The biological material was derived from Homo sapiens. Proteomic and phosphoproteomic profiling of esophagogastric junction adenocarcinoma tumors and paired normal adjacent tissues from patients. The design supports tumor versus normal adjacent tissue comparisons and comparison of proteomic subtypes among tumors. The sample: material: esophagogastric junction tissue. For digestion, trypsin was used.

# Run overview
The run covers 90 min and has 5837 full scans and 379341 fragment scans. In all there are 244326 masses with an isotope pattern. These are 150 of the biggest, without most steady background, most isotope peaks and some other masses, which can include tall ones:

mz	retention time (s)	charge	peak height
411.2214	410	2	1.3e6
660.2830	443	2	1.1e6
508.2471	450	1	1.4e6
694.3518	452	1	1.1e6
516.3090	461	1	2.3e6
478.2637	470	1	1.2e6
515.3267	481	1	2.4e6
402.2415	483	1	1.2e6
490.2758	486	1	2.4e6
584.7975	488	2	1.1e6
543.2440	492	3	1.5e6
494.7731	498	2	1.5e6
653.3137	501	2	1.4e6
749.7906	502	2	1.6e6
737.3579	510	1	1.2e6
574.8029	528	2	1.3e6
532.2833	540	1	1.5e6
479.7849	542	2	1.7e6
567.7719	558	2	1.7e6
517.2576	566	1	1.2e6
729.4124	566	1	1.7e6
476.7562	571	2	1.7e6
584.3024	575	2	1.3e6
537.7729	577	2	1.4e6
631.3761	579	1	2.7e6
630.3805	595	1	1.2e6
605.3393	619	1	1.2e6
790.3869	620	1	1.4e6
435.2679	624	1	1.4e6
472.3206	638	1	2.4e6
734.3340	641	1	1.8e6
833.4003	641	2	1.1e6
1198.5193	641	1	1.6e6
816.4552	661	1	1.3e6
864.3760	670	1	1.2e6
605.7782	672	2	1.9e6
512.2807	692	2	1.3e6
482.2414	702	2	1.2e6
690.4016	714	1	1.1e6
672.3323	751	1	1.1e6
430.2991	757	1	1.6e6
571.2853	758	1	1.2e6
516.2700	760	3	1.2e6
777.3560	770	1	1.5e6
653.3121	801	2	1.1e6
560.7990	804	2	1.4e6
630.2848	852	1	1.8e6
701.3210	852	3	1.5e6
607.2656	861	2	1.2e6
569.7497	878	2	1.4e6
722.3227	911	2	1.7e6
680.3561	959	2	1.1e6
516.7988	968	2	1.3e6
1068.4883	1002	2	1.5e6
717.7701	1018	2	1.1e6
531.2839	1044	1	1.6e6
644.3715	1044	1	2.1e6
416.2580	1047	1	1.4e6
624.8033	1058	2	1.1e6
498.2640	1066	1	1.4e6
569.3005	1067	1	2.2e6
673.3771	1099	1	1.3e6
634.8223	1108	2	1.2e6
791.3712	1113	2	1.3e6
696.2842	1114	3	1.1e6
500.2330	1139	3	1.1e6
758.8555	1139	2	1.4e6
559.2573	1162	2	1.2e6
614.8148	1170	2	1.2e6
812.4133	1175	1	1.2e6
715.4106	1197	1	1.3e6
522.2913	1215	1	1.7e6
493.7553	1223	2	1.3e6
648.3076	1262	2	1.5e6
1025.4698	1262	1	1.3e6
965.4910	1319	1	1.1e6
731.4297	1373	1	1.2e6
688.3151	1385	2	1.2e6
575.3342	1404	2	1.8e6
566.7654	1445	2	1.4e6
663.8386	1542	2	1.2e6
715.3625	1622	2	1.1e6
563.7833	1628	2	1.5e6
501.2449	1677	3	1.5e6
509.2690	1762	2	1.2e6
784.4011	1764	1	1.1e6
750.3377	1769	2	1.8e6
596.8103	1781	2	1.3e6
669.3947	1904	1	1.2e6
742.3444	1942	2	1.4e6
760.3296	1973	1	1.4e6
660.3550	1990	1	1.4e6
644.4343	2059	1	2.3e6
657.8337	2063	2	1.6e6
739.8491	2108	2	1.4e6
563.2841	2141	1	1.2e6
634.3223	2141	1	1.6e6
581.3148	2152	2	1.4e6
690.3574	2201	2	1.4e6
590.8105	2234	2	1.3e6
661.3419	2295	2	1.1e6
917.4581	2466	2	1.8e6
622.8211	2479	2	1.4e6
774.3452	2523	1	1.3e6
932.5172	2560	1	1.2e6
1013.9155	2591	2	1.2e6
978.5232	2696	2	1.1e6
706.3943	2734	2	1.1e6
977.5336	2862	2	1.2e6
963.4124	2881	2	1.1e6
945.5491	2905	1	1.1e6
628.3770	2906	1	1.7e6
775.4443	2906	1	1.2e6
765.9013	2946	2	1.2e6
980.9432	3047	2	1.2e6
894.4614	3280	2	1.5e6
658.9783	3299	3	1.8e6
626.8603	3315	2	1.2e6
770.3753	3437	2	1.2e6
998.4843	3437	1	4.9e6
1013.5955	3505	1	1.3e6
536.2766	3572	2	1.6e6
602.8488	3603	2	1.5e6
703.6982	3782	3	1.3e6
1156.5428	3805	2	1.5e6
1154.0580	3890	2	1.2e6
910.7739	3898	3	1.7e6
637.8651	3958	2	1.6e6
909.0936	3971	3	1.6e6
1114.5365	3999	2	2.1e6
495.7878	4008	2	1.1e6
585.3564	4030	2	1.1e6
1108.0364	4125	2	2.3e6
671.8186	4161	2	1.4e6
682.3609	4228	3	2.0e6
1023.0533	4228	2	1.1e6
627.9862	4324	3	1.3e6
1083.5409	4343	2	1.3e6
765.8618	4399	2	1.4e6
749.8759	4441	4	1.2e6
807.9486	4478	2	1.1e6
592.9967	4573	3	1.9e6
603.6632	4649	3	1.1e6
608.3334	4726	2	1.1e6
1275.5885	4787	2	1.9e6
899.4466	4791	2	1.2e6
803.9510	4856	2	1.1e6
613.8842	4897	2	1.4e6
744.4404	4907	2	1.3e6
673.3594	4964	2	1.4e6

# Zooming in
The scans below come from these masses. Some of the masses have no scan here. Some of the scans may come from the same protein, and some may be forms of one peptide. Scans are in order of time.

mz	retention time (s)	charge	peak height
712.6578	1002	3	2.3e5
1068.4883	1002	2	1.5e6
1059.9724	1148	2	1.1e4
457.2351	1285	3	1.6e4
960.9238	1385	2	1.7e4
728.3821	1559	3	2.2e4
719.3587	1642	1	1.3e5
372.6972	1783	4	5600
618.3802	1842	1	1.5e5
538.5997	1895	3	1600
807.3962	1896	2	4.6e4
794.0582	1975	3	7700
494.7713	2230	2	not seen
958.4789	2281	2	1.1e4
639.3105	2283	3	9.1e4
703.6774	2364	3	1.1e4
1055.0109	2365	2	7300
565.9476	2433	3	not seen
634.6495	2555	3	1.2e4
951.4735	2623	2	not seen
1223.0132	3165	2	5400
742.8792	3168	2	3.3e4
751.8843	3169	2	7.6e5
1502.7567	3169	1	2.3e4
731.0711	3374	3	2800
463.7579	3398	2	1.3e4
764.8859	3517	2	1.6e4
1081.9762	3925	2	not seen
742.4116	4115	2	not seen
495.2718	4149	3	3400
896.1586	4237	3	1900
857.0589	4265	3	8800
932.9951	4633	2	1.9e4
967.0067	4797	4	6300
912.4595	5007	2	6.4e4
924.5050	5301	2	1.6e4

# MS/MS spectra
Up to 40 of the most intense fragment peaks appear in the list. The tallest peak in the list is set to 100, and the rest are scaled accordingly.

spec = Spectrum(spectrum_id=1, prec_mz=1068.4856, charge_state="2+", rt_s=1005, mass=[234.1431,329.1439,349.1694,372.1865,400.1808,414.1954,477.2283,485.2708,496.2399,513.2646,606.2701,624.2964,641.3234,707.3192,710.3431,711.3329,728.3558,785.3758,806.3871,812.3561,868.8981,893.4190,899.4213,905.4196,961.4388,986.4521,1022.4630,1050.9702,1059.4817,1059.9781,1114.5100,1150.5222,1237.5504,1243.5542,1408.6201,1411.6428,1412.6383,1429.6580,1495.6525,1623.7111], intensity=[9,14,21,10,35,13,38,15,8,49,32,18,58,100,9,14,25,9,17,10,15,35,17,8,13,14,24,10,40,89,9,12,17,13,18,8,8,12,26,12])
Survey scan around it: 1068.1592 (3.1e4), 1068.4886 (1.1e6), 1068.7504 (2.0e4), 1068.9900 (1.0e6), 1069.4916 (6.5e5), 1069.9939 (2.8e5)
Annotated peaks:
mz,ion
234.1431,y2
349.1694,y3
477.2283,y4
606.2701,y5
707.3192,y6
806.3871,y7
893.4190,y8
1022.4630,y9
1150.5222,y10
1237.5504,y11
1408.6201,y13
1495.6525,y14
1623.7111,y15
812.3561,y15^2
868.8981,y16^2
961.4388,y18^2
329.1439,b3
400.1808,b4
513.2646,b5
641.3234,b6
728.3558,b7
785.3758,b8
899.4213,b9
986.4521,b10
1114.5100,b11
1243.5542,b12
1429.6580,b14
496.2399,b5-NH3
624.2964,b6-NH3
710.3431,b7-H2O
711.3329,b7-NH3
1411.6428,b14-H2O
1412.6383,b14-NH3
372.1865,a4
485.2708,a5
1059.4817,prec-H2O^2
1059.9781,prec-NH3^2
414.1954,int. DNAL
Suggested sequence: VDNALQSGNSQESVTEQDSK
Chance of being right: 99%

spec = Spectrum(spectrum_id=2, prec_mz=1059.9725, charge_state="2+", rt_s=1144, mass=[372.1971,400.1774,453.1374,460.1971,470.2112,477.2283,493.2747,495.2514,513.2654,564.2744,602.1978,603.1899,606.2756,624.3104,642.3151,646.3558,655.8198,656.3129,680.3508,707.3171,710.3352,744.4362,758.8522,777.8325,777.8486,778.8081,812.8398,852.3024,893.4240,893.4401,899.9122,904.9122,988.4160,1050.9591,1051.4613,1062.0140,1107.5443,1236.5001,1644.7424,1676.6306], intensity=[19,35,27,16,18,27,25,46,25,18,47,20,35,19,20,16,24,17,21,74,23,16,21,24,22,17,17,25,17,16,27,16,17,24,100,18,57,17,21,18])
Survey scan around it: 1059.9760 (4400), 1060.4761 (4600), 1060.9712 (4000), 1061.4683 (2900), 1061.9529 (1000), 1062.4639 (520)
Annotated peaks:
mz,ion
477.2283,y4
606.2756,y5
707.3171,y6
893.4240,y8
400.1774,b4
513.2654,b5
460.1971,y4-NH3
495.2514,b5-H2O
624.3104,b6-NH3
710.3352,b7-H2O
1050.9591,prec-H2O^2
1051.4613,prec-NH3^2
Suggested sequence: VDNALQSGN(-nh3)SQESVTEQDSK
Chance of being right: 20%
Lower-ranked matches: VDNALQSGNSQ(-nh3)ESVTEQDSK (confidence 10%); VDNALQ(-nh3)SGNSQESVTEQDSK (confidence 5%); other (confidence 65%)
The peaks do not settle the modification site.

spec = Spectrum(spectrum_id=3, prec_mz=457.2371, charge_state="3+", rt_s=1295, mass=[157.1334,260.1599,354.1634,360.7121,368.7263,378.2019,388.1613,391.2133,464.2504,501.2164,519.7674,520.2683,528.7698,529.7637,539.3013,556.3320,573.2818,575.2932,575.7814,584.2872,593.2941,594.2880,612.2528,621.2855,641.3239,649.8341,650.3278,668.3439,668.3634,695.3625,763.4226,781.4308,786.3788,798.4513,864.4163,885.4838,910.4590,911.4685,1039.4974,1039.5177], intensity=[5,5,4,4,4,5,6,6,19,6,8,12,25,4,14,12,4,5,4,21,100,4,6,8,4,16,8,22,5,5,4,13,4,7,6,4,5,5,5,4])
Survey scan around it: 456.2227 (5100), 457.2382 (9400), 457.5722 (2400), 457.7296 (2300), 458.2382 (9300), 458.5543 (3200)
Annotated peaks:
mz,ion
556.3320,y4
798.4513,y6
464.2504,y7^2
528.7698,y8^2
593.2941,y9^2
649.8341,y10^2
539.3013,y4-NH3
668.3439,y5-NH3
781.4308,y6-NH3
391.2133,y6-NH3^2
910.4590,y7-NH3
1039.5177,y8-NH3
519.7674,y8-H2O^2
584.2872,y9-H2O^2
641.3239,y10-NH3^2
157.1334,a2
501.2164,int. LEEE
911.4685,y7-NH3 13C
Suggested sequence: ALEEELEQRPR
Chance of being right: 99%

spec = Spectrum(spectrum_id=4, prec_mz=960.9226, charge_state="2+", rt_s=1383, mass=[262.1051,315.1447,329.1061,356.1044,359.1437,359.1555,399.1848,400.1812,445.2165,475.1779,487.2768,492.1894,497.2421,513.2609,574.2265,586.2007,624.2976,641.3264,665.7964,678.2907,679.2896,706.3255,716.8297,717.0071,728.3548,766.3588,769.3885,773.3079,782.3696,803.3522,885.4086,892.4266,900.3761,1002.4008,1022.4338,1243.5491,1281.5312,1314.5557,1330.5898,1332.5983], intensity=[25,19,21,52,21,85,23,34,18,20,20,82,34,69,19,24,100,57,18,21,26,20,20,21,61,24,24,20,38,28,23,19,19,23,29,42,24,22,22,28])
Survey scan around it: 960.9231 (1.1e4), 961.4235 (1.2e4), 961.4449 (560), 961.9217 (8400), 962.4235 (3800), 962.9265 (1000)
Against scan 1, the neutral mass is about 215.13 Da lighter. The peaks in common include scan 1's b4, b5, b6, b7 and b12. Moved by the same mass: that scan's y4 to 262.1051 (y2 here), y6 to 492.1894 (y4 here), y8 to 678.2907 (y6 here), y11 to 1022.4338 (y9 here).
Annotated peaks:
mz,ion
262.1051,y2
492.1894,y4
678.2907,y6
1022.4338,y9
400.1812,b4
513.2609,b5
641.3264,b6
728.3548,b7
1243.5491,b12
1330.5898,b13
574.2265,y5-NH3
624.2976,b6-NH3
359.1555,int. TEQ
Suggested sequence: VDNALQSGNSQESVTEQD
Chance of being right: 99%

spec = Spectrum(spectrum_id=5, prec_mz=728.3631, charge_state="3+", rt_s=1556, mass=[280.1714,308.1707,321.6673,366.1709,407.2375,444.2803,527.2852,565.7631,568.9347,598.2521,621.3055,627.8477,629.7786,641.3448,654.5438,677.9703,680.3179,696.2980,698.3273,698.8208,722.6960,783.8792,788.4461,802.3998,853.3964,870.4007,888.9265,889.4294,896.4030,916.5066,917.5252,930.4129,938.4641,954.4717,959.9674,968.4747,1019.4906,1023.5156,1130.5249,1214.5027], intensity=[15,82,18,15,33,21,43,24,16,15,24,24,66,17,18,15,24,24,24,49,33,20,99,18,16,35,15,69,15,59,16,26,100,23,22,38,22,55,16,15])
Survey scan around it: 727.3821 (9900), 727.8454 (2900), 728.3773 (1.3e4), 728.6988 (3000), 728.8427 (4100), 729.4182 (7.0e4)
Annotated peaks:
mz,ion
444.2803,y4
788.4461,y8
916.5066,y9
527.2852,y10^2
888.9265,y16^2
938.4641,y17^2
1023.5156,y18^2
308.1707,b2
407.2375,b3
641.3448,b5
930.4129,b7
1130.5249,b9
565.7631,b9^2
698.3273,b11^2
870.4007,b15^2
968.4747,b17^2
959.9674,b17-NH3^2
280.1714,a2
722.6960,prec-NH3^3
Suggested sequence: HK(ac)VYAC(cam)EVTHQGLSSPVTK
Chance of being right: 90%

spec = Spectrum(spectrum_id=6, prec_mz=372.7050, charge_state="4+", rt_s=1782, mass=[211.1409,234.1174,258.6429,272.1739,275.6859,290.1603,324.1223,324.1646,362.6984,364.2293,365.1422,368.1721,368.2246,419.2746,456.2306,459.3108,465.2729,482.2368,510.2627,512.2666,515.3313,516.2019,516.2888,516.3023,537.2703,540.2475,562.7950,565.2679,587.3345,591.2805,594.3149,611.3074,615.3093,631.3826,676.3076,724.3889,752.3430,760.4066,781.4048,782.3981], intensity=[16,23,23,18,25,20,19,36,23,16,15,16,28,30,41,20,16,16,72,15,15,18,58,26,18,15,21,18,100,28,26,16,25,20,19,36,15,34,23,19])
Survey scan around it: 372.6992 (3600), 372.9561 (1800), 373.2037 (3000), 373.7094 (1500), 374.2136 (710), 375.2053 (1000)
Annotated peaks:
mz,ion
516.3023,y4
587.3345,y5
724.3889,y6
362.6984,y6^2
781.4048,y7
512.2666,y9^2
562.7950,y10^2
364.2293,b3
465.2729,b4
368.2246,y3-NH3
Suggested sequence: LLHTLEGHAMPIR
Chance of being right: 99%

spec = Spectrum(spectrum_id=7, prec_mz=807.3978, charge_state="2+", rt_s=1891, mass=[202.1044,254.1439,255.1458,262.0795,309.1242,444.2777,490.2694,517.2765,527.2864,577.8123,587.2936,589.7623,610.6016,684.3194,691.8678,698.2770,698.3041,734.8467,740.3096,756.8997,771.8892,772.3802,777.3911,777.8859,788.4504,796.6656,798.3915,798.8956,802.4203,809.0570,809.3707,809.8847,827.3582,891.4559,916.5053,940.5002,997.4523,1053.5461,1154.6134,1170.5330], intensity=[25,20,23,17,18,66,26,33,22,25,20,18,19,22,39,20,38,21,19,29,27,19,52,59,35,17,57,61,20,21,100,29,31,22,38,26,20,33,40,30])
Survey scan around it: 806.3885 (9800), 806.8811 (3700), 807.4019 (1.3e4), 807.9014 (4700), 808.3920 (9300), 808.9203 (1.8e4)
Relative to scan 5, the neutral mass is about 569.29 Da lighter. Shared peaks include scan 5's y4, y8, y9 and y10^2.
Annotated peaks:
mz,ion
444.2777,y4
788.4504,y8
916.5053,y9
527.2864,y10^2
1154.6134,y11
577.8123,y11^2
691.8678,y13^2
771.8892,y14^2
698.3041,b6
1170.5330,b11
798.3915,prec-H2O^2
798.8956,prec-NH3^2
Suggested sequence: AC(cam)EVTHQGLSSPVTK
Chance of being right: 99%

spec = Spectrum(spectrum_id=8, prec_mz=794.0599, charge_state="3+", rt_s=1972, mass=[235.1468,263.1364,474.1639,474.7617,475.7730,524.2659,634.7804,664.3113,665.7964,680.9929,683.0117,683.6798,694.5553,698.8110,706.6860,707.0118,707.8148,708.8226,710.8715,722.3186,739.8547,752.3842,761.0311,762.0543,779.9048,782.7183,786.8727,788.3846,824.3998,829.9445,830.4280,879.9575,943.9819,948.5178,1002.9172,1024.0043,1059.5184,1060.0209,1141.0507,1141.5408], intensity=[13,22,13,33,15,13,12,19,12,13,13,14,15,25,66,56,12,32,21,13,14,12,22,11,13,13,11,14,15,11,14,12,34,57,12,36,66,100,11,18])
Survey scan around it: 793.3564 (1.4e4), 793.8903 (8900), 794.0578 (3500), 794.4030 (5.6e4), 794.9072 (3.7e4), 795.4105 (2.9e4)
Annotated peaks:
mz,ion
948.5178,y8
474.7617,y8^2
710.8715,y13^2
829.9445,y15^2
943.9819,y17^2
1024.0043,y18^2
1059.5184,y19^2
1141.0507,y20^2
761.0311,y20^3
263.1364,b2
722.3186,b6
664.3113,b12-H2O^2
707.8148,b13-H2O^2
235.1468,a2
788.3846,prec-NH3^3
1060.0209,y19^2 13C
Suggested sequence: VYAC(cam)EVTHQGLSSPVTKSFNR
Chance of being right: 90%

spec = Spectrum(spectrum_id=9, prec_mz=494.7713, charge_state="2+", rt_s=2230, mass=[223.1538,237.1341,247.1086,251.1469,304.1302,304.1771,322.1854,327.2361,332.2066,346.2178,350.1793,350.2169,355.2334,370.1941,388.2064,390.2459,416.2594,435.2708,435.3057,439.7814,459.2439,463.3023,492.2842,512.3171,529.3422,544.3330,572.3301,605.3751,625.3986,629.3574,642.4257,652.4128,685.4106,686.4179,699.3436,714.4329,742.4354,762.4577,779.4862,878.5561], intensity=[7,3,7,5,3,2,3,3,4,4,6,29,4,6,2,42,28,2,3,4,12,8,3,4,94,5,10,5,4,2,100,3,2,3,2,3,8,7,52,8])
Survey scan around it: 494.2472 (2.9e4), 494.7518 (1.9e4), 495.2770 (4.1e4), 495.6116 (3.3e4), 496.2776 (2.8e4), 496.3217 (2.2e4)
Annotated peaks:
mz,ion
247.1086,y2
304.1302,y3
251.1469,b2
388.2064,b3
459.2439,b4
572.3301,b5
685.4106,b6
742.4354,b7
370.1941,b3-H2O
223.1538,a2
544.3330,a5
714.4329,a7
Suggested sequence: HLHAILGPM
Chance of being right: 85%
Lower-ranked matches: other (confidence 15%)

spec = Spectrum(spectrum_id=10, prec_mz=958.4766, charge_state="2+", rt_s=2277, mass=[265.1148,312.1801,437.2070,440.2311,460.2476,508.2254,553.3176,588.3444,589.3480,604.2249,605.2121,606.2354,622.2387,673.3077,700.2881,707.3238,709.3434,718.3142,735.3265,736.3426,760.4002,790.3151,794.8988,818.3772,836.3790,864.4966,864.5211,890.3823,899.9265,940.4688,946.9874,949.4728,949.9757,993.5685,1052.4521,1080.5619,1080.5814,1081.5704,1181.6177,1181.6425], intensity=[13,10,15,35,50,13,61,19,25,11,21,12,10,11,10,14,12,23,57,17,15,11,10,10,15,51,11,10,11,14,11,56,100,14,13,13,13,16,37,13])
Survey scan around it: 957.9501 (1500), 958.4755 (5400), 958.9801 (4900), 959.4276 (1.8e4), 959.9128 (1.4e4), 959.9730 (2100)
Annotated peaks:
mz,ion
312.1801,y2
440.2311,y3
553.3176,y4
864.4966,y7
1080.5814,y9
1181.6177,y10
622.2387,b5
735.3265,b6
836.3790,b7
1052.4521,b9
760.4002,y13-NH3^2
604.2249,b5-H2O
605.2121,b5-NH3
718.3142,b6-NH3
818.3772,b7-H2O
265.1148,a2
949.4728,prec-H2O^2
949.9757,prec-NH3^2
Suggested sequence: EYSQNLTSEPTLLQHR
Chance of being right: 90%

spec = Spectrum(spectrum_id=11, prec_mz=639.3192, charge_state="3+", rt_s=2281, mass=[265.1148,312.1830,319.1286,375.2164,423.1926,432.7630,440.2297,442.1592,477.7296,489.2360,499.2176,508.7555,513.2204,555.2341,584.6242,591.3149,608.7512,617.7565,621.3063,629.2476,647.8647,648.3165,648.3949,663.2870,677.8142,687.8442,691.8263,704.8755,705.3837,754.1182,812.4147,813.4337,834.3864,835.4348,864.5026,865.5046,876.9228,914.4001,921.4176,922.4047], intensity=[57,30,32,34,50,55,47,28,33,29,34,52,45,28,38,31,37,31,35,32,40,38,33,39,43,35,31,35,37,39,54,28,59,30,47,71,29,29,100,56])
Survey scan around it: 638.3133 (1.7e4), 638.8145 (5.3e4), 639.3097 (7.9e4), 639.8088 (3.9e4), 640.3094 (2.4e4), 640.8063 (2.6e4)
Same neutral mass as scan 10, at another charge and at about the same time. The peaks in common include that scan's y2, y3 and y7.
Annotated peaks:
mz,ion
312.1830,y2
440.2297,y3
864.5026,y7
432.7630,y7^2
591.3149,y10^2
647.8647,y11^2
704.8755,y12^2
812.4147,y14^2
265.1148,a2
705.3837,y12^2 13C
Suggested sequence: EYSQNLTSEPTLLQHR
Chance of being right: 90%

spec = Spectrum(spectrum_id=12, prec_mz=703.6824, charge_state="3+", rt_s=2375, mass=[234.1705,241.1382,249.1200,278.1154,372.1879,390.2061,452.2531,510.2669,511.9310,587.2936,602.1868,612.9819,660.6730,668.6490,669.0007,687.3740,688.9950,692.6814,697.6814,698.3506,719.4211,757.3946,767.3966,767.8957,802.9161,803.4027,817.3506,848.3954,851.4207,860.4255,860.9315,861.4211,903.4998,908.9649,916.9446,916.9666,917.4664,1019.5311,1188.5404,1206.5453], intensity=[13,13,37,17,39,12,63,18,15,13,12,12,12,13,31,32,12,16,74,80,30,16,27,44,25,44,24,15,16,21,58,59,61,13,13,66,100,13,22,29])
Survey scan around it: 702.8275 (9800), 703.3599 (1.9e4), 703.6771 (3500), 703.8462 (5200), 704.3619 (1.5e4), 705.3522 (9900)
Annotated peaks:
mz,ion
719.4211,y6
903.4998,y8
452.2531,y8^2
687.3740,y12^2
767.3966,y13^2
802.9161,y14^2
860.4255,y15^2
916.9666,y16^2
660.6730,y17^3
390.2061,b3
1206.5453,b10
851.4207,y15-H2O^2
372.1879,b3-H2O
1188.5404,b10-H2O
249.1200,a2
697.6814,prec-H2O^3
767.8957,y13^2 13C
917.4664,y16^2 13C
Suggested sequence: EFIDAC(cam)LNKDPSFRPTAK
Chance of being right: 90%

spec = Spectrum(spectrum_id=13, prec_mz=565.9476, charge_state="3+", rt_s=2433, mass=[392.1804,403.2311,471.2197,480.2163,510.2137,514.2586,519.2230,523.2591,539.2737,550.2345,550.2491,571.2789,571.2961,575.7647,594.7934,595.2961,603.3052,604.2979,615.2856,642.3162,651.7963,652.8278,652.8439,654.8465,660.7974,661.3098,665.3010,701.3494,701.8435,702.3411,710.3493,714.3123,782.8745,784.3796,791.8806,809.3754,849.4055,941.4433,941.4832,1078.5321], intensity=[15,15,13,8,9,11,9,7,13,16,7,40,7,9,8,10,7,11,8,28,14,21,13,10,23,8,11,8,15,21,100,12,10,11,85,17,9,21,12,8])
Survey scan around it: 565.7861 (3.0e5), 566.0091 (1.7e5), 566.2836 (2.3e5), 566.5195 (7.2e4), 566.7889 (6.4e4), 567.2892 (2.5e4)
Annotated peaks:
mz,ion
514.2586,y5
571.2789,y6
642.3162,y7
539.2737,y11^2
603.3052,y12^2
652.8439,y13^2
710.3493,y14^2
791.8806,y15^2
392.1804,b3
941.4433,b8
471.2197,b8^2
594.7934,y12-NH3^2
701.3494,y14-H2O^2
701.8435,y14-NH3^2
782.8745,y15-H2O^2
480.2163,int. DVQH
595.2961,y12-NH3^2 13C
702.3411,y14-NH3^2 13C
Suggested sequence: IYDVQHANLAGTLSGH
Chance of being right: 99%

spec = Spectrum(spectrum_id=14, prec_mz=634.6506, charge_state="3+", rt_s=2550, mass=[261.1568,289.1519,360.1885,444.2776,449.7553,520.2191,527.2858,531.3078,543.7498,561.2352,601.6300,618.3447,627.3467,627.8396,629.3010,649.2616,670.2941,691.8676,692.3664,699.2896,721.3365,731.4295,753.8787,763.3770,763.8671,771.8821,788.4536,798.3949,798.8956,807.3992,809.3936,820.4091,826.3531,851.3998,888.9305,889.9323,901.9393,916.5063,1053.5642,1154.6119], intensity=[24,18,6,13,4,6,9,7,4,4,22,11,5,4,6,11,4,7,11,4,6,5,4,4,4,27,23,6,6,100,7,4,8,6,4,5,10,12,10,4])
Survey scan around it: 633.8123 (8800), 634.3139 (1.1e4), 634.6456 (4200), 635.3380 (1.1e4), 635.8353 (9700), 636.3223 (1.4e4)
Compared with scan 7, this peptide measures about 288.15 Da heavier. Shared peaks include scan 7's y4, y8, y9, y10^2, y11, y13^2 and y14^2.
Annotated peaks:
mz,ion
444.2776,y4
531.3078,y5
618.3447,y6
731.4295,y7
788.4536,y8
916.5063,y9
1053.5642,y10
527.2858,y10^2
1154.6119,y11
627.3467,y12^2
691.8676,y13^2
771.8821,y14^2
807.3992,y15^2
888.9305,y16^2
289.1519,b2
360.1885,b3
520.2191,b4
649.2616,b5
449.7553,y9-H2O^2
763.3770,y14-NH3^2
798.3949,y15-H2O^2
798.8956,y15-NH3^2
261.1568,a2
692.3664,y13^2 13C
Suggested sequence: (+26)-VYAC(cam)EVTHQGLSSPVTK
Chance of being right: 75%
Lower-ranked matches: other (confidence 25%)

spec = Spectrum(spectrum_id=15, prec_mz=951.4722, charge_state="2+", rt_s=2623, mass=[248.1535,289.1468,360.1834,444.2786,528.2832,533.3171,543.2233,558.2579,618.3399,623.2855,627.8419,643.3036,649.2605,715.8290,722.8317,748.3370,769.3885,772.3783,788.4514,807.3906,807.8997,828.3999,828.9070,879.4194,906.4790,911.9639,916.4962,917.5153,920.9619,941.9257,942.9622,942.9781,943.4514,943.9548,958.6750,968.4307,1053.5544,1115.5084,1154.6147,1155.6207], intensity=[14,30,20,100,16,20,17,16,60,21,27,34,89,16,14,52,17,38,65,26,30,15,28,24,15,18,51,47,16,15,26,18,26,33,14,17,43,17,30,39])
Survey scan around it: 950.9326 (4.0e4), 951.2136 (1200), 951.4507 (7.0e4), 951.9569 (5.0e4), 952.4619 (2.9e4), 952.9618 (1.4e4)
Relative to scan 7, the neutral mass is about 288.15 Da heavier. Shared peaks include that scan's y4, y8, y9 and y11.
Annotated peaks:
mz,ion
444.2786,y4
618.3399,y6
788.4514,y8
916.4962,y9
1053.5544,y10
1154.6147,y11
807.3906,y15^2
360.1834,b3
649.2605,b5
748.3370,b6
968.4307,b8-H2O
942.9622,prec-NH3^2
807.8997,y15^2 13C
1155.6207,y11 13C
Suggested sequence: (+26)-VYAC(cam)EVTHQGLSSPVTK
Chance of being right: 90%

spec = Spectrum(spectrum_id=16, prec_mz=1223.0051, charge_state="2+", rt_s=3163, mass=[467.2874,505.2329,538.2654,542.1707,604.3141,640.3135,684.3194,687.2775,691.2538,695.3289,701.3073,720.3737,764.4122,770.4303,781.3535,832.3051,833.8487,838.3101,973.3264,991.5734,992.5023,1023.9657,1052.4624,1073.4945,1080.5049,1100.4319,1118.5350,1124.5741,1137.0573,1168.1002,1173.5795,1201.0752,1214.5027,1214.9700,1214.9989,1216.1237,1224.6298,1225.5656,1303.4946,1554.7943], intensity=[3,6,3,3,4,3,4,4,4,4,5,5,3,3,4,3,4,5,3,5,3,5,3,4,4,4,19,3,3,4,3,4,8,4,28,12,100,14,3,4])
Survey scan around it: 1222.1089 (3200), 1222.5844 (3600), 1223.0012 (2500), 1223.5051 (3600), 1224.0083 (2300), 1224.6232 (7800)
Annotated peaks:
mz,ion
542.1707,b4
973.3264,b8
838.3101,b14^2
684.3194,y11-H2O^2
1214.5027,prec-NH3^2
Suggested sequence: EC(cam)DHSQTDSLEDEEIEAFYK
Chance of being right: 60%
Lower-ranked matches: other (confidence 40%)

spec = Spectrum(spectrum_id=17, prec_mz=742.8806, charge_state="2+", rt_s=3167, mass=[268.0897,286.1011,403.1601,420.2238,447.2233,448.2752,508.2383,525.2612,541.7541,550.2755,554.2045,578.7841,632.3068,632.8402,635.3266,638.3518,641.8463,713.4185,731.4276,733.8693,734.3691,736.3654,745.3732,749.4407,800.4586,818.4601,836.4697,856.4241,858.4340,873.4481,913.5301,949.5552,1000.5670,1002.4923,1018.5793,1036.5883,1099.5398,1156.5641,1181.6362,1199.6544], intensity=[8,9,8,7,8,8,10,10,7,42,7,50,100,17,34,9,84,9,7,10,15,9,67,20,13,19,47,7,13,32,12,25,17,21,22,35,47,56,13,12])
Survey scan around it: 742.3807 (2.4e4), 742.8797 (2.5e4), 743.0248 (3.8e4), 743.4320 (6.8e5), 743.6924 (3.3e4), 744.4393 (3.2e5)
Annotated peaks:
mz,ion
448.2752,y4
749.4407,y7
836.4697,y8
949.5552,y9
1036.5883,y10
1199.6544,y11
641.8463,y12^2
286.1011,b3
731.4276,y7-H2O
818.4601,y8-H2O
1018.5793,y10-H2O
1181.6362,y11-H2O
632.8402,y12-H2O^2
268.0897,b3-H2O
733.8693,prec-H2O^2
734.3691,prec-NH3^2
447.2233,int. T(-h2o)YSL
Suggested sequence: DST(-h2o)YSLSSTLTLSK
Chance of being right: 45%
Lower-ranked matches: DSTYS(-h2o)LSSTLTLSK (confidence 20%); D(-h2o)STYSLSSTLTLSK (confidence 15%); DS(-h2o)TYSLSSTLTLSK (confidence 10%)
The peaks do not settle the modification site.

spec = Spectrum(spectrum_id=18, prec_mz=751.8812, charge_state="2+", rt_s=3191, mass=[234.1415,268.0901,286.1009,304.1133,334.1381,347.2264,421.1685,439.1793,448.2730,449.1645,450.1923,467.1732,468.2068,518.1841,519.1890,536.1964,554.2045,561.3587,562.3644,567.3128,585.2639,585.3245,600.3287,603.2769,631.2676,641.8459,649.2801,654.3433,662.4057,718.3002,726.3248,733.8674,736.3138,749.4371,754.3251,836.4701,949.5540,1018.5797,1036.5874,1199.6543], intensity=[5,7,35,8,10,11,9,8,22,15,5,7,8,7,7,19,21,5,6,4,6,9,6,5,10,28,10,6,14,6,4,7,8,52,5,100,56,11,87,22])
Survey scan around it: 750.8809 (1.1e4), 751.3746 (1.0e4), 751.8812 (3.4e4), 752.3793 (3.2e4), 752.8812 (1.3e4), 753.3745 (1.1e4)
Annotated peaks:
mz,ion
234.1415,y2
347.2264,y3
448.2730,y4
561.3587,y5
662.4057,y6
749.4371,y7
836.4701,y8
949.5540,y9
1036.5874,y10
1199.6543,y11
600.3287,y11^2
304.1133,b3
467.1732,b4
554.2045,b5
754.3251,b7
1018.5797,y10-H2O
641.8459,y12-H2O^2
286.1009,b3-H2O
449.1645,b4-H2O
536.1964,b5-H2O
649.2801,b6-H2O
736.3138,b7-H2O
439.1793,a4
726.3248,a7
Suggested sequence: DSTYSLSSTLTLSK
Chance of being right: 99%

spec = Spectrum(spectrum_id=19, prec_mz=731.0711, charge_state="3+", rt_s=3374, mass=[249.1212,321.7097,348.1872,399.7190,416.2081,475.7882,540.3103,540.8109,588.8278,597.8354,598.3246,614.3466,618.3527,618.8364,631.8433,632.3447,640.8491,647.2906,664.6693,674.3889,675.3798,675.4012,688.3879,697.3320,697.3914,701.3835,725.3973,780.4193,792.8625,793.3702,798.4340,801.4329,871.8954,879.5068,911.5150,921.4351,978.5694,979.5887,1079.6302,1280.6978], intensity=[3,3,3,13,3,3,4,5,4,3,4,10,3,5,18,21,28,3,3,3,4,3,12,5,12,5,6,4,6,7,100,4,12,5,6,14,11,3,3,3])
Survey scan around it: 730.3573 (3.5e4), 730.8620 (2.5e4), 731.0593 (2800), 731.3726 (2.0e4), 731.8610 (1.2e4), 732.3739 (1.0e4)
Annotated peaks:
mz,ion
614.3466,y5
701.3835,y6
798.4340,y7
399.7190,y7^2
911.5150,y8
879.5068,b8
978.5694,b9
1079.6302,b10
540.3103,b10^2
1280.6978,b12
640.8491,b12^2
697.3914,b13^2
780.4193,y7-H2O
598.3246,y11-H2O^2
588.8278,b11-NH3^2
631.8433,b12-H2O^2
632.3447,b12-NH3^2
688.3879,b13-H2O^2
725.3973,prec-NH3^3
Suggested sequence: LLNRPLDGVTNSLPSPEQLK
Chance of being right: 90%

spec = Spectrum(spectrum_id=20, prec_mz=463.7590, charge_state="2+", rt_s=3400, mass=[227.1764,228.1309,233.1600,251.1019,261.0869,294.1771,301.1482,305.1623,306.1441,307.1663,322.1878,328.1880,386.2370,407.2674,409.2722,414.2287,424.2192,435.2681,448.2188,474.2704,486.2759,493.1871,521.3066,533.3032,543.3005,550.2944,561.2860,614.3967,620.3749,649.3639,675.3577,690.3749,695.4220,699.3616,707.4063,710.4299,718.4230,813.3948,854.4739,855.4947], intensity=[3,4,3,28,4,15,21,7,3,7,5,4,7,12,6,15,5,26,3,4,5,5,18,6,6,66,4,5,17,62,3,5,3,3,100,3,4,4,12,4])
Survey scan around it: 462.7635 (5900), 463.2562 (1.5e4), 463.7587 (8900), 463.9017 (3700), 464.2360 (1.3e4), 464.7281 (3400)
Annotated peaks: -
Suggested sequence: unknown
A peptide near this m/z would explain some peaks: AFSVNIFK, charge 2, m/z 463.26; its peaks: b3 306.1441, y3 407.2674, y4 521.3066, y5 620.3749, y6 707.4063, y7 854.4739

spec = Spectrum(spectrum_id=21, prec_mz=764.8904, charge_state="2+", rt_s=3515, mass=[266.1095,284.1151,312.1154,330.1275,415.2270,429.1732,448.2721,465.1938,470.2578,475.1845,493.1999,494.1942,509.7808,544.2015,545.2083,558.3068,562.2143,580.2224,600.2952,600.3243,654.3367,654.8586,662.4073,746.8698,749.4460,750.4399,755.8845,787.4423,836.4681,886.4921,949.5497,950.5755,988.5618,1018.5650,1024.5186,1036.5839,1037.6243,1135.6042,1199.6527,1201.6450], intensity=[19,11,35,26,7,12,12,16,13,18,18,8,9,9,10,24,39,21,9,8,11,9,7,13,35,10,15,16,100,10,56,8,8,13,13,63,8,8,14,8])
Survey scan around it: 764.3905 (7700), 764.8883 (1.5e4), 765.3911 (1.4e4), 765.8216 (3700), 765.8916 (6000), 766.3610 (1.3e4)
Compared with scan 18, this peptide measures about 26.02 Da heavier. Recurring here: that scan's y4, y6, y7, y8, y9, y10, y11 and y11^2. Moved by the same mass: scan 18's b3 to 330.1275, b4 to 493.1999, b5 to 580.2224.
Annotated peaks:
mz,ion
448.2721,y4
662.4073,y6
749.4460,y7
836.4681,y8
949.5497,y9
1036.5839,y10
1199.6527,y11
600.3243,y11^2
330.1275,b3
493.1999,b4
580.2224,b5
1018.5650,y10-H2O
312.1154,b3-H2O
475.1845,b4-H2O
562.2143,b5-H2O
465.1938,a4
755.8845,prec-H2O^2
Suggested sequence: (+26)-DSTYSLSSTLTLSK
Chance of being right: 90%

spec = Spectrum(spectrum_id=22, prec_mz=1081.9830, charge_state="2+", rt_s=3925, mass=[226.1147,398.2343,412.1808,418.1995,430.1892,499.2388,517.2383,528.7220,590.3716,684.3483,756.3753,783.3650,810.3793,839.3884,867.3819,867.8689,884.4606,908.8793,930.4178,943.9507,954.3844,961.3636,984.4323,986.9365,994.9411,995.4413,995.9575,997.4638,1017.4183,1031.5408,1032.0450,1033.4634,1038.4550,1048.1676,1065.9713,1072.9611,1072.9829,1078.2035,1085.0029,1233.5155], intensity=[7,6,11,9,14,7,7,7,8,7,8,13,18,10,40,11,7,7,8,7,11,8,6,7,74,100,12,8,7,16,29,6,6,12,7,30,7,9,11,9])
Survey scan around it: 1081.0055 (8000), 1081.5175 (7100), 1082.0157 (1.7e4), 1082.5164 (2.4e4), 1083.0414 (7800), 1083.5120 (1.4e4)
Annotated peaks:
mz,ion
418.1995,y3
810.3793,y7
1233.5155,y10
867.3819,y15^2
994.9411,y18^2
1038.4550,y19^2
430.1892,b5
783.3650,b9
930.4178,b10
412.1808,b5-H2O
1072.9611,prec-H2O^2
995.4413,y18^2 13C
Suggested sequence: SSPGTPGQAFYEMASFSENR
Chance of being right: 85%
Lower-ranked matches: other (confidence 15%)

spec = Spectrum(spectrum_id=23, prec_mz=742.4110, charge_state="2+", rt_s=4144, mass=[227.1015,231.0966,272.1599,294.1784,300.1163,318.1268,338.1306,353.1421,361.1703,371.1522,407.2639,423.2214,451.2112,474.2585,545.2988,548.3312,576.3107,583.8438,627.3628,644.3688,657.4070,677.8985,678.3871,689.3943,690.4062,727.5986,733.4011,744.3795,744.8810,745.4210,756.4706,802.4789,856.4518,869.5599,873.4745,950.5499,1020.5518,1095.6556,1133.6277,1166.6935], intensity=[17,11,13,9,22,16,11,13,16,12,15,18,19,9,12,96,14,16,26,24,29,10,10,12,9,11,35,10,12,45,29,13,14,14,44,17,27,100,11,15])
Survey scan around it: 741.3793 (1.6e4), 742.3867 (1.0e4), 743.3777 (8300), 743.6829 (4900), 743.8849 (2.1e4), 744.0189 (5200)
Annotated peaks:
mz,ion
294.1784,y2
407.2639,y3
657.4070,y5
756.4706,y6
869.5599,y7
1095.6556,y9
548.3312,y9^2
1166.6935,y10
583.8438,y10^2
627.3628,y11^2
677.8985,y12^2
231.0966,b2
318.1268,b3
300.1163,b3-H2O
371.1522,b4-H2O
733.4011,prec-H2O^2
227.1015,int. PE
576.3107,int. PELVH
689.3943,int. PELVHI
Suggested sequence: ETSAPELVHILFK
Chance of being right: 99%

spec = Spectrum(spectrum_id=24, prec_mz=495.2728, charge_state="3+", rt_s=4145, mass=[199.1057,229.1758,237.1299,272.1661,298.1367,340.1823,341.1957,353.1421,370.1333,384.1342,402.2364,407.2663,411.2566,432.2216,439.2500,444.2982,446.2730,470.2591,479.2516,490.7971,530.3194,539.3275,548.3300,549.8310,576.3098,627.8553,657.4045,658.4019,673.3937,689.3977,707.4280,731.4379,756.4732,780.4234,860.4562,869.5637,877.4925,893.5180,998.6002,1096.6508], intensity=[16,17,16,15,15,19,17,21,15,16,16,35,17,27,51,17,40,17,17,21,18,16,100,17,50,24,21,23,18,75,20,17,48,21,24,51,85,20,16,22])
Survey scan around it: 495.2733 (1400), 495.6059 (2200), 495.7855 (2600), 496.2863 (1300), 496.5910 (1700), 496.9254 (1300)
Same neutral mass as scan 23, in a different charge state and at about the same time. Shared peaks include scan 23's y3, y5, y6, y7 and y9^2.
Annotated peaks:
mz,ion
407.2663,y3
657.4045,y5
756.4732,y6
869.5637,y7
998.6002,y8
548.3300,y9^2
490.7971,y8-H2O^2
539.3275,y9-H2O^2
298.1367,int. APE
576.3098,int. PELVH
689.3977,int. PELVHI
Suggested sequence: ETSAPELVHILFK
Chance of being right: 99%

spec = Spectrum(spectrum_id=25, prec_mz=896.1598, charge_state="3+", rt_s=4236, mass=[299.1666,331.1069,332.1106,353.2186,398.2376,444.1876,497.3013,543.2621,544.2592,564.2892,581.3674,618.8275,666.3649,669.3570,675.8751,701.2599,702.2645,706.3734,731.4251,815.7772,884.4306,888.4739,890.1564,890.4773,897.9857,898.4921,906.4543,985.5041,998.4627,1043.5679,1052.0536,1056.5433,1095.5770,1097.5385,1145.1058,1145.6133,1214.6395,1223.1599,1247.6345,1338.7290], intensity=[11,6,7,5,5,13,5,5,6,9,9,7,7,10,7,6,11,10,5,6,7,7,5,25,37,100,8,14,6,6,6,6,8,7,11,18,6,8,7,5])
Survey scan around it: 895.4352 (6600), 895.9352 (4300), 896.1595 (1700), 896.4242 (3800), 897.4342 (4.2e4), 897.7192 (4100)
Annotated peaks:
mz,ion
985.5041,y9
1056.5433,y10
564.2892,y11^2
669.3570,y13^2
888.4739,y17^2
1052.0536,y20^2
1095.5770,y21^2
1145.1058,y22^2
1223.1599,y24^2
299.1666,b3
398.2376,b4
497.3013,b5
618.8275,b12^2
1043.5679,y20-NH3^2
1214.6395,y24-NH3^2
666.3649,b13-H2O^2
890.1564,prec-H2O^3
890.4773,prec-NH3^3
353.2186,int. PIAA
1145.6133,y22^2 13C
Suggested sequence: QLGVVSVDISHTLPIAASSSLDAHIR
Chance of being right: 90%

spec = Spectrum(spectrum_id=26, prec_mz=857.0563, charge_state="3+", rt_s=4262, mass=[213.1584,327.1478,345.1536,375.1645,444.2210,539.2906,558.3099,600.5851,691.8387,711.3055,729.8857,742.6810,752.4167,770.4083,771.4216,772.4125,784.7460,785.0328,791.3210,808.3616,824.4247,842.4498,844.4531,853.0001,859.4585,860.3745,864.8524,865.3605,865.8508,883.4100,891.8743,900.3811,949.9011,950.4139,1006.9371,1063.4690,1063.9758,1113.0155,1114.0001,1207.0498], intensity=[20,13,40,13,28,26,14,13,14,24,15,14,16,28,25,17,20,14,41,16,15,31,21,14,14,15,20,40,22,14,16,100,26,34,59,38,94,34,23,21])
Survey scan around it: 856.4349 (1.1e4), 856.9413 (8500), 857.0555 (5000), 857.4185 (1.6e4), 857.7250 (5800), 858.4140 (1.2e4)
Annotated peaks:
mz,ion
711.3055,y13^2
791.3210,y14^2
864.8524,y15^2
900.3811,y16^2
949.9011,y17^2
1006.9371,y18^2
1063.4690,y19^2
1113.0155,y20^2
345.1536,b3
444.2210,b4
770.4083,b7
891.8743,y16-NH3^2
327.1478,b3-H2O
539.2906,b5-H2O
824.4247,b8-NH3
213.1584,int. VL
865.3605,y15^2 13C
1063.9758,y19^2 13C
Suggested sequence: ASWVLNVAFC(cam)PDDTHFVSSSSDK
Chance of being right: 90%

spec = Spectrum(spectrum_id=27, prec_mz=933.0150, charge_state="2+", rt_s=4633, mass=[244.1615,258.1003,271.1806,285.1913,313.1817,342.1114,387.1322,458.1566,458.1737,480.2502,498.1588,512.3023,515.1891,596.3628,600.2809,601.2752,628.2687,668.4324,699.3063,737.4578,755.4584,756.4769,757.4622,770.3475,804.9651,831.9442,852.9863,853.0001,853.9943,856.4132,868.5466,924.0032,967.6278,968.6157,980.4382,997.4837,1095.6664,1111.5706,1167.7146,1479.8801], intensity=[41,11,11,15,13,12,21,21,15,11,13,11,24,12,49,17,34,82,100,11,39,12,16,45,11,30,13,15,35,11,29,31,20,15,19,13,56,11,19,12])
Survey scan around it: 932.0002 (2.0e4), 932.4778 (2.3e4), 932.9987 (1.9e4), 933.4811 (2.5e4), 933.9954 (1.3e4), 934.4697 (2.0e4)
Annotated peaks:
mz,ion
244.1615,y2
668.4324,y6
755.4584,y7
868.5466,y8
967.6278,y9
1095.6664,y10
853.0001,y17^2
387.1322,b3
458.1737,b4
515.1891,b5
628.2687,b6
699.3063,b7
770.3475,b8
997.4837,b10
737.4578,y7-H2O
980.4382,b10-NH3
600.2809,a6
924.0032,prec-H2O^2
Suggested sequence: C(cam)PEAGLAAQVISPLLTPK
Chance of being right: 99%

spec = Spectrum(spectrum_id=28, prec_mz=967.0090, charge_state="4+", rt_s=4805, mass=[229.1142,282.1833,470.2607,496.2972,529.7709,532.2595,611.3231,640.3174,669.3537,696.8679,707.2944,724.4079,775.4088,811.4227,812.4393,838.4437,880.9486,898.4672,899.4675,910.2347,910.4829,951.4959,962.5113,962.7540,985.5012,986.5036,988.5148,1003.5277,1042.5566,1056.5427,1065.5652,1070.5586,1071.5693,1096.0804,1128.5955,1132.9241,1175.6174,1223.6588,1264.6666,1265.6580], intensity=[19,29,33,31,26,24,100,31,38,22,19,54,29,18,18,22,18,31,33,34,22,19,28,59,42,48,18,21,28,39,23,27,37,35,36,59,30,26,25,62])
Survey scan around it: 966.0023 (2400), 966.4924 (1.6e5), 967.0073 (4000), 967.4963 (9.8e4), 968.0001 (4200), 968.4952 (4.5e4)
Annotated peaks:
mz,ion
496.2972,y4
611.3231,y5
724.4079,y6
898.4672,y8
1056.5427,y10
669.3537,y13^2
1070.5586,y31^3
229.1142,b2
470.2607,b4
985.5012,b8
838.4437,b15^2
1264.6666,b23^2
1223.6588,y12-NH3
962.5113,prec-H2O^4
962.7540,prec-NH3^4
899.4675,y8 13C
986.5036,b8 13C
Suggested sequence: LDLQWSLEGHQLGVVSVDISHTLPIAASSSLDAHIR
Chance of being right: 90%

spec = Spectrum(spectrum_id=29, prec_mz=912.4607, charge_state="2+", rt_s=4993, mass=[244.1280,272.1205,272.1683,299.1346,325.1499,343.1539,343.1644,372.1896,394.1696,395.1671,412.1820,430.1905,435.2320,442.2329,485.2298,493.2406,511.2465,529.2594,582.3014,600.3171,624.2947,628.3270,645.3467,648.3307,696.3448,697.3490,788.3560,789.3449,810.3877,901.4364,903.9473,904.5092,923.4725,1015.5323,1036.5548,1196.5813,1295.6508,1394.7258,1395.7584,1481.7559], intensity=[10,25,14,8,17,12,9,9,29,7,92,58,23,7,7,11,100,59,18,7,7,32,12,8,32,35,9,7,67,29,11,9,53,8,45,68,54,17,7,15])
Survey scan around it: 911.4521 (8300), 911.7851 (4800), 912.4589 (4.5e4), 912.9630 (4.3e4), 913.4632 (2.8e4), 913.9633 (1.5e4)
Annotated peaks:
mz,ion
272.1683,y2
435.2320,y3
582.3014,y4
696.3448,y5
810.3877,y6
923.4725,y7
1036.5548,y8
1196.5813,y9
1295.6508,y10
648.3307,y10^2
1394.7258,y11
1481.7559,y12
272.1205,b3
343.1644,b4
430.1905,b5
529.2594,b6
628.3270,b7
788.3560,b8
901.4364,b9
325.1499,b4-H2O
412.1820,b5-H2O
511.2465,b6-H2O
244.1280,a3
903.9473,prec-NH3^2
Suggested sequence: (+26)-SGTASVVC(cam)LLNNFYPR
Chance of being right: 85%
Lower-ranked matches: other (confidence 15%)

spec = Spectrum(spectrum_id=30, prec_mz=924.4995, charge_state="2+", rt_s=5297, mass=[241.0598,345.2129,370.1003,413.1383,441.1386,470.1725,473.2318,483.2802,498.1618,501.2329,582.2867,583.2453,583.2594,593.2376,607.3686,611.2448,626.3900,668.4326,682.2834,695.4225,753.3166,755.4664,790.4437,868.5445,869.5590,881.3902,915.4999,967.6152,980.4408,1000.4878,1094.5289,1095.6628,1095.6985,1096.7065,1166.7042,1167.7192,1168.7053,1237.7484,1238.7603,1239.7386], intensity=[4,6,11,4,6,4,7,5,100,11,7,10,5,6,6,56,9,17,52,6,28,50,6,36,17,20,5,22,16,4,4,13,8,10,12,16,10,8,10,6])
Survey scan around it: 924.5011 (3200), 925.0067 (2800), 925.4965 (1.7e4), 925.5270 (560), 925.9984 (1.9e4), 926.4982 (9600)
Against scan 27, this peptide measures about 17.03 Da lighter. Shared peaks include that scan's y6, y7, y8, y9 and y10. Moved by the same mass: scan 27's b3 to 370.1003, b4 to 441.1386, b5 to 498.1618, b6 to 611.2448, b7 to 682.2834.
Annotated peaks:
mz,ion
345.2129,y3
668.4326,y6
755.4664,y7
868.5445,y8
967.6152,y9
1095.6628,y10
1166.7042,y11
1237.7484,y12
241.0598,b2
370.1003,b3
441.1386,b4
498.1618,b5
611.2448,b6
682.2834,b7
753.3166,b8
881.3902,b9
980.4408,b10
695.4225,y14-H2O^2
593.2376,b6-H2O
915.4999,prec-H2O^2
1238.7603,y12 13C
Suggested sequence: C(pyrocam)PEAGLAAQVISPLLTPK
Chance of being right: 75%
Lower-ranked matches: other (confidence 25%)

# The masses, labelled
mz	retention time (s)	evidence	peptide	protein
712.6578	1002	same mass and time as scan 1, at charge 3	VDNALQSGNSQESVTEQDSK	Immunoglobulin kappa light chain (P0DOX7) (or a close relative)
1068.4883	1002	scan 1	VDNALQSGNSQESVTEQDSK	Immunoglobulin kappa light chain (P0DOX7) (or a close relative)
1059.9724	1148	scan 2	VDNALQSGN(-nh3)SQESVTEQDSK (only a guess)	Immunoglobulin kappa light chain (P0DOX7) (or a close relative), if the peptide is right
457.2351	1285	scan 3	ALEEELEQRPR	EPS8L3
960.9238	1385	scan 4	VDNALQSGNSQESVTEQD	Immunoglobulin kappa light chain (P0DOX7) (or a close relative)
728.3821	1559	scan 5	HK(ac)VYAC(cam)EVTHQGLSSPVTK	Immunoglobulin kappa light chain (P0DOX7) (or a close relative)
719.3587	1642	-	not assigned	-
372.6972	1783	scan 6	LLHTLEGHAMPIR	SKIC8
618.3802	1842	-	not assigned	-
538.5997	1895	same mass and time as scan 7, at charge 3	AC(cam)EVTHQGLSSPVTK	Immunoglobulin kappa light chain (P0DOX7) (or a close relative)
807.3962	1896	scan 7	AC(cam)EVTHQGLSSPVTK	Immunoglobulin kappa light chain (P0DOX7) (or a close relative)
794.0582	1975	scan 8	VYAC(cam)EVTHQGLSSPVTKSFNR	Immunoglobulin kappa light chain (P0DOX7) (or a close relative)
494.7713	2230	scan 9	HLHAILGPM	PLCD1
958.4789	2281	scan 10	EYSQNLTSEPTLLQHR	EPS8L3
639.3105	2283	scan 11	EYSQNLTSEPTLLQHR	EPS8L3
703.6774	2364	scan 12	EFIDAC(cam)LNKDPSFRPTAK	STK26
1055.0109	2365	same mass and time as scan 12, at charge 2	EFIDAC(cam)LNKDPSFRPTAK	STK26
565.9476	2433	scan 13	IYDVQHANLAGTLSGH	SKIC8
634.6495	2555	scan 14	(+26)-VYAC(cam)EVTHQGLSSPVTK (uncertain)	Immunoglobulin kappa light chain (P0DOX7) (or a close relative), if the peptide is right
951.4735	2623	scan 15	(+26)-VYAC(cam)EVTHQGLSSPVTK	Immunoglobulin kappa light chain (P0DOX7) (or a close relative)
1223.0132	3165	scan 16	EC(cam)DHSQTDSLEDEEIEAFYK (uncertain)	PLCD1, if the peptide is right
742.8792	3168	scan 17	DST(-h2o)YSLSSTLTLSK (site uncertain)	Immunoglobulin kappa light chain (P0DOX7) (or a close relative)
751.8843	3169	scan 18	DSTYSLSSTLTLSK	Immunoglobulin kappa light chain (P0DOX7) (or a close relative)
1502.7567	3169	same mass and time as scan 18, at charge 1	DSTYSLSSTLTLSK	Immunoglobulin kappa light chain (P0DOX7) (or a close relative)
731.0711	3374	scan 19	LLNRPLDGVTNSLPSPEQLK	PLCD1
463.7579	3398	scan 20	not assigned	-
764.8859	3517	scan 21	(+26)-DSTYSLSSTLTLSK	Immunoglobulin kappa light chain (P0DOX7) (or a close relative)
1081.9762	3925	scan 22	SSPGTPGQAFYEMASFSENR	PLCD1
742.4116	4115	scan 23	ETSAPELVHILFK	EPS8L3
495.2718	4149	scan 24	ETSAPELVHILFK	EPS8L3
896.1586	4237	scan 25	QLGVVSVDISHTLPIAASSSLDAHIR	SKIC8
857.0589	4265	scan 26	ASWVLNVAFC(cam)PDDTHFVSSSSDK	SKIC8
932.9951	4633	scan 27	C(cam)PEAGLAAQVISPLLTPK	EPS8L3
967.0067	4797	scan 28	LDLQWSLEGHQLGVVSVDISHTLPIAASSSLDAHIR	SKIC8
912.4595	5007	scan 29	(+26)-SGTASVVC(cam)LLNNFYPR	Immunoglobulin kappa light chain (P0DOX7) (or a close relative)
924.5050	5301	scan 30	C(pyrocam)PEAGLAAQVISPLLTPK (uncertain)	EPS8L3, if the peptide is right

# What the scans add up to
- Scans 1, 4, 5, 7, 8, 15, 17, 18, 21 and 29: 8 peptides of Immunoglobulin kappa light chain (P0DOX7). These scans cover residues 127-142, 150-183 and 189-211 of its 214 residues. Each could also come from a close relative. Scans 2 and 14 may belong here too.
- Scans 3, 10, 11, 23, 24 and 27: 4 peptides of Epidermal growth factor receptor kinase substrate 8-like protein 3 (EPS8L3, Q8TE67). These scans cover residues 15-30, 146-156, 307-319 and 328-345 of its 593 residues. Scan 30 may belong here too.
- Scans 6, 13, 25, 26 and 28: 5 peptides of Superkiller complex protein 8 (SKIC8, Q9GZS3). These scans cover residues 54-89, 182-194 and 216-254 of its 305 residues.
- Scans 9, 19 and 22: 3 peptides of 1-phosphatidylinositol 4,5-bisphosphate phosphodiesterase delta-1 (PLCD1, P51178). These scans cover residues 404-432 and 508-527 of its 756 residues. Scan 16 may belong here too.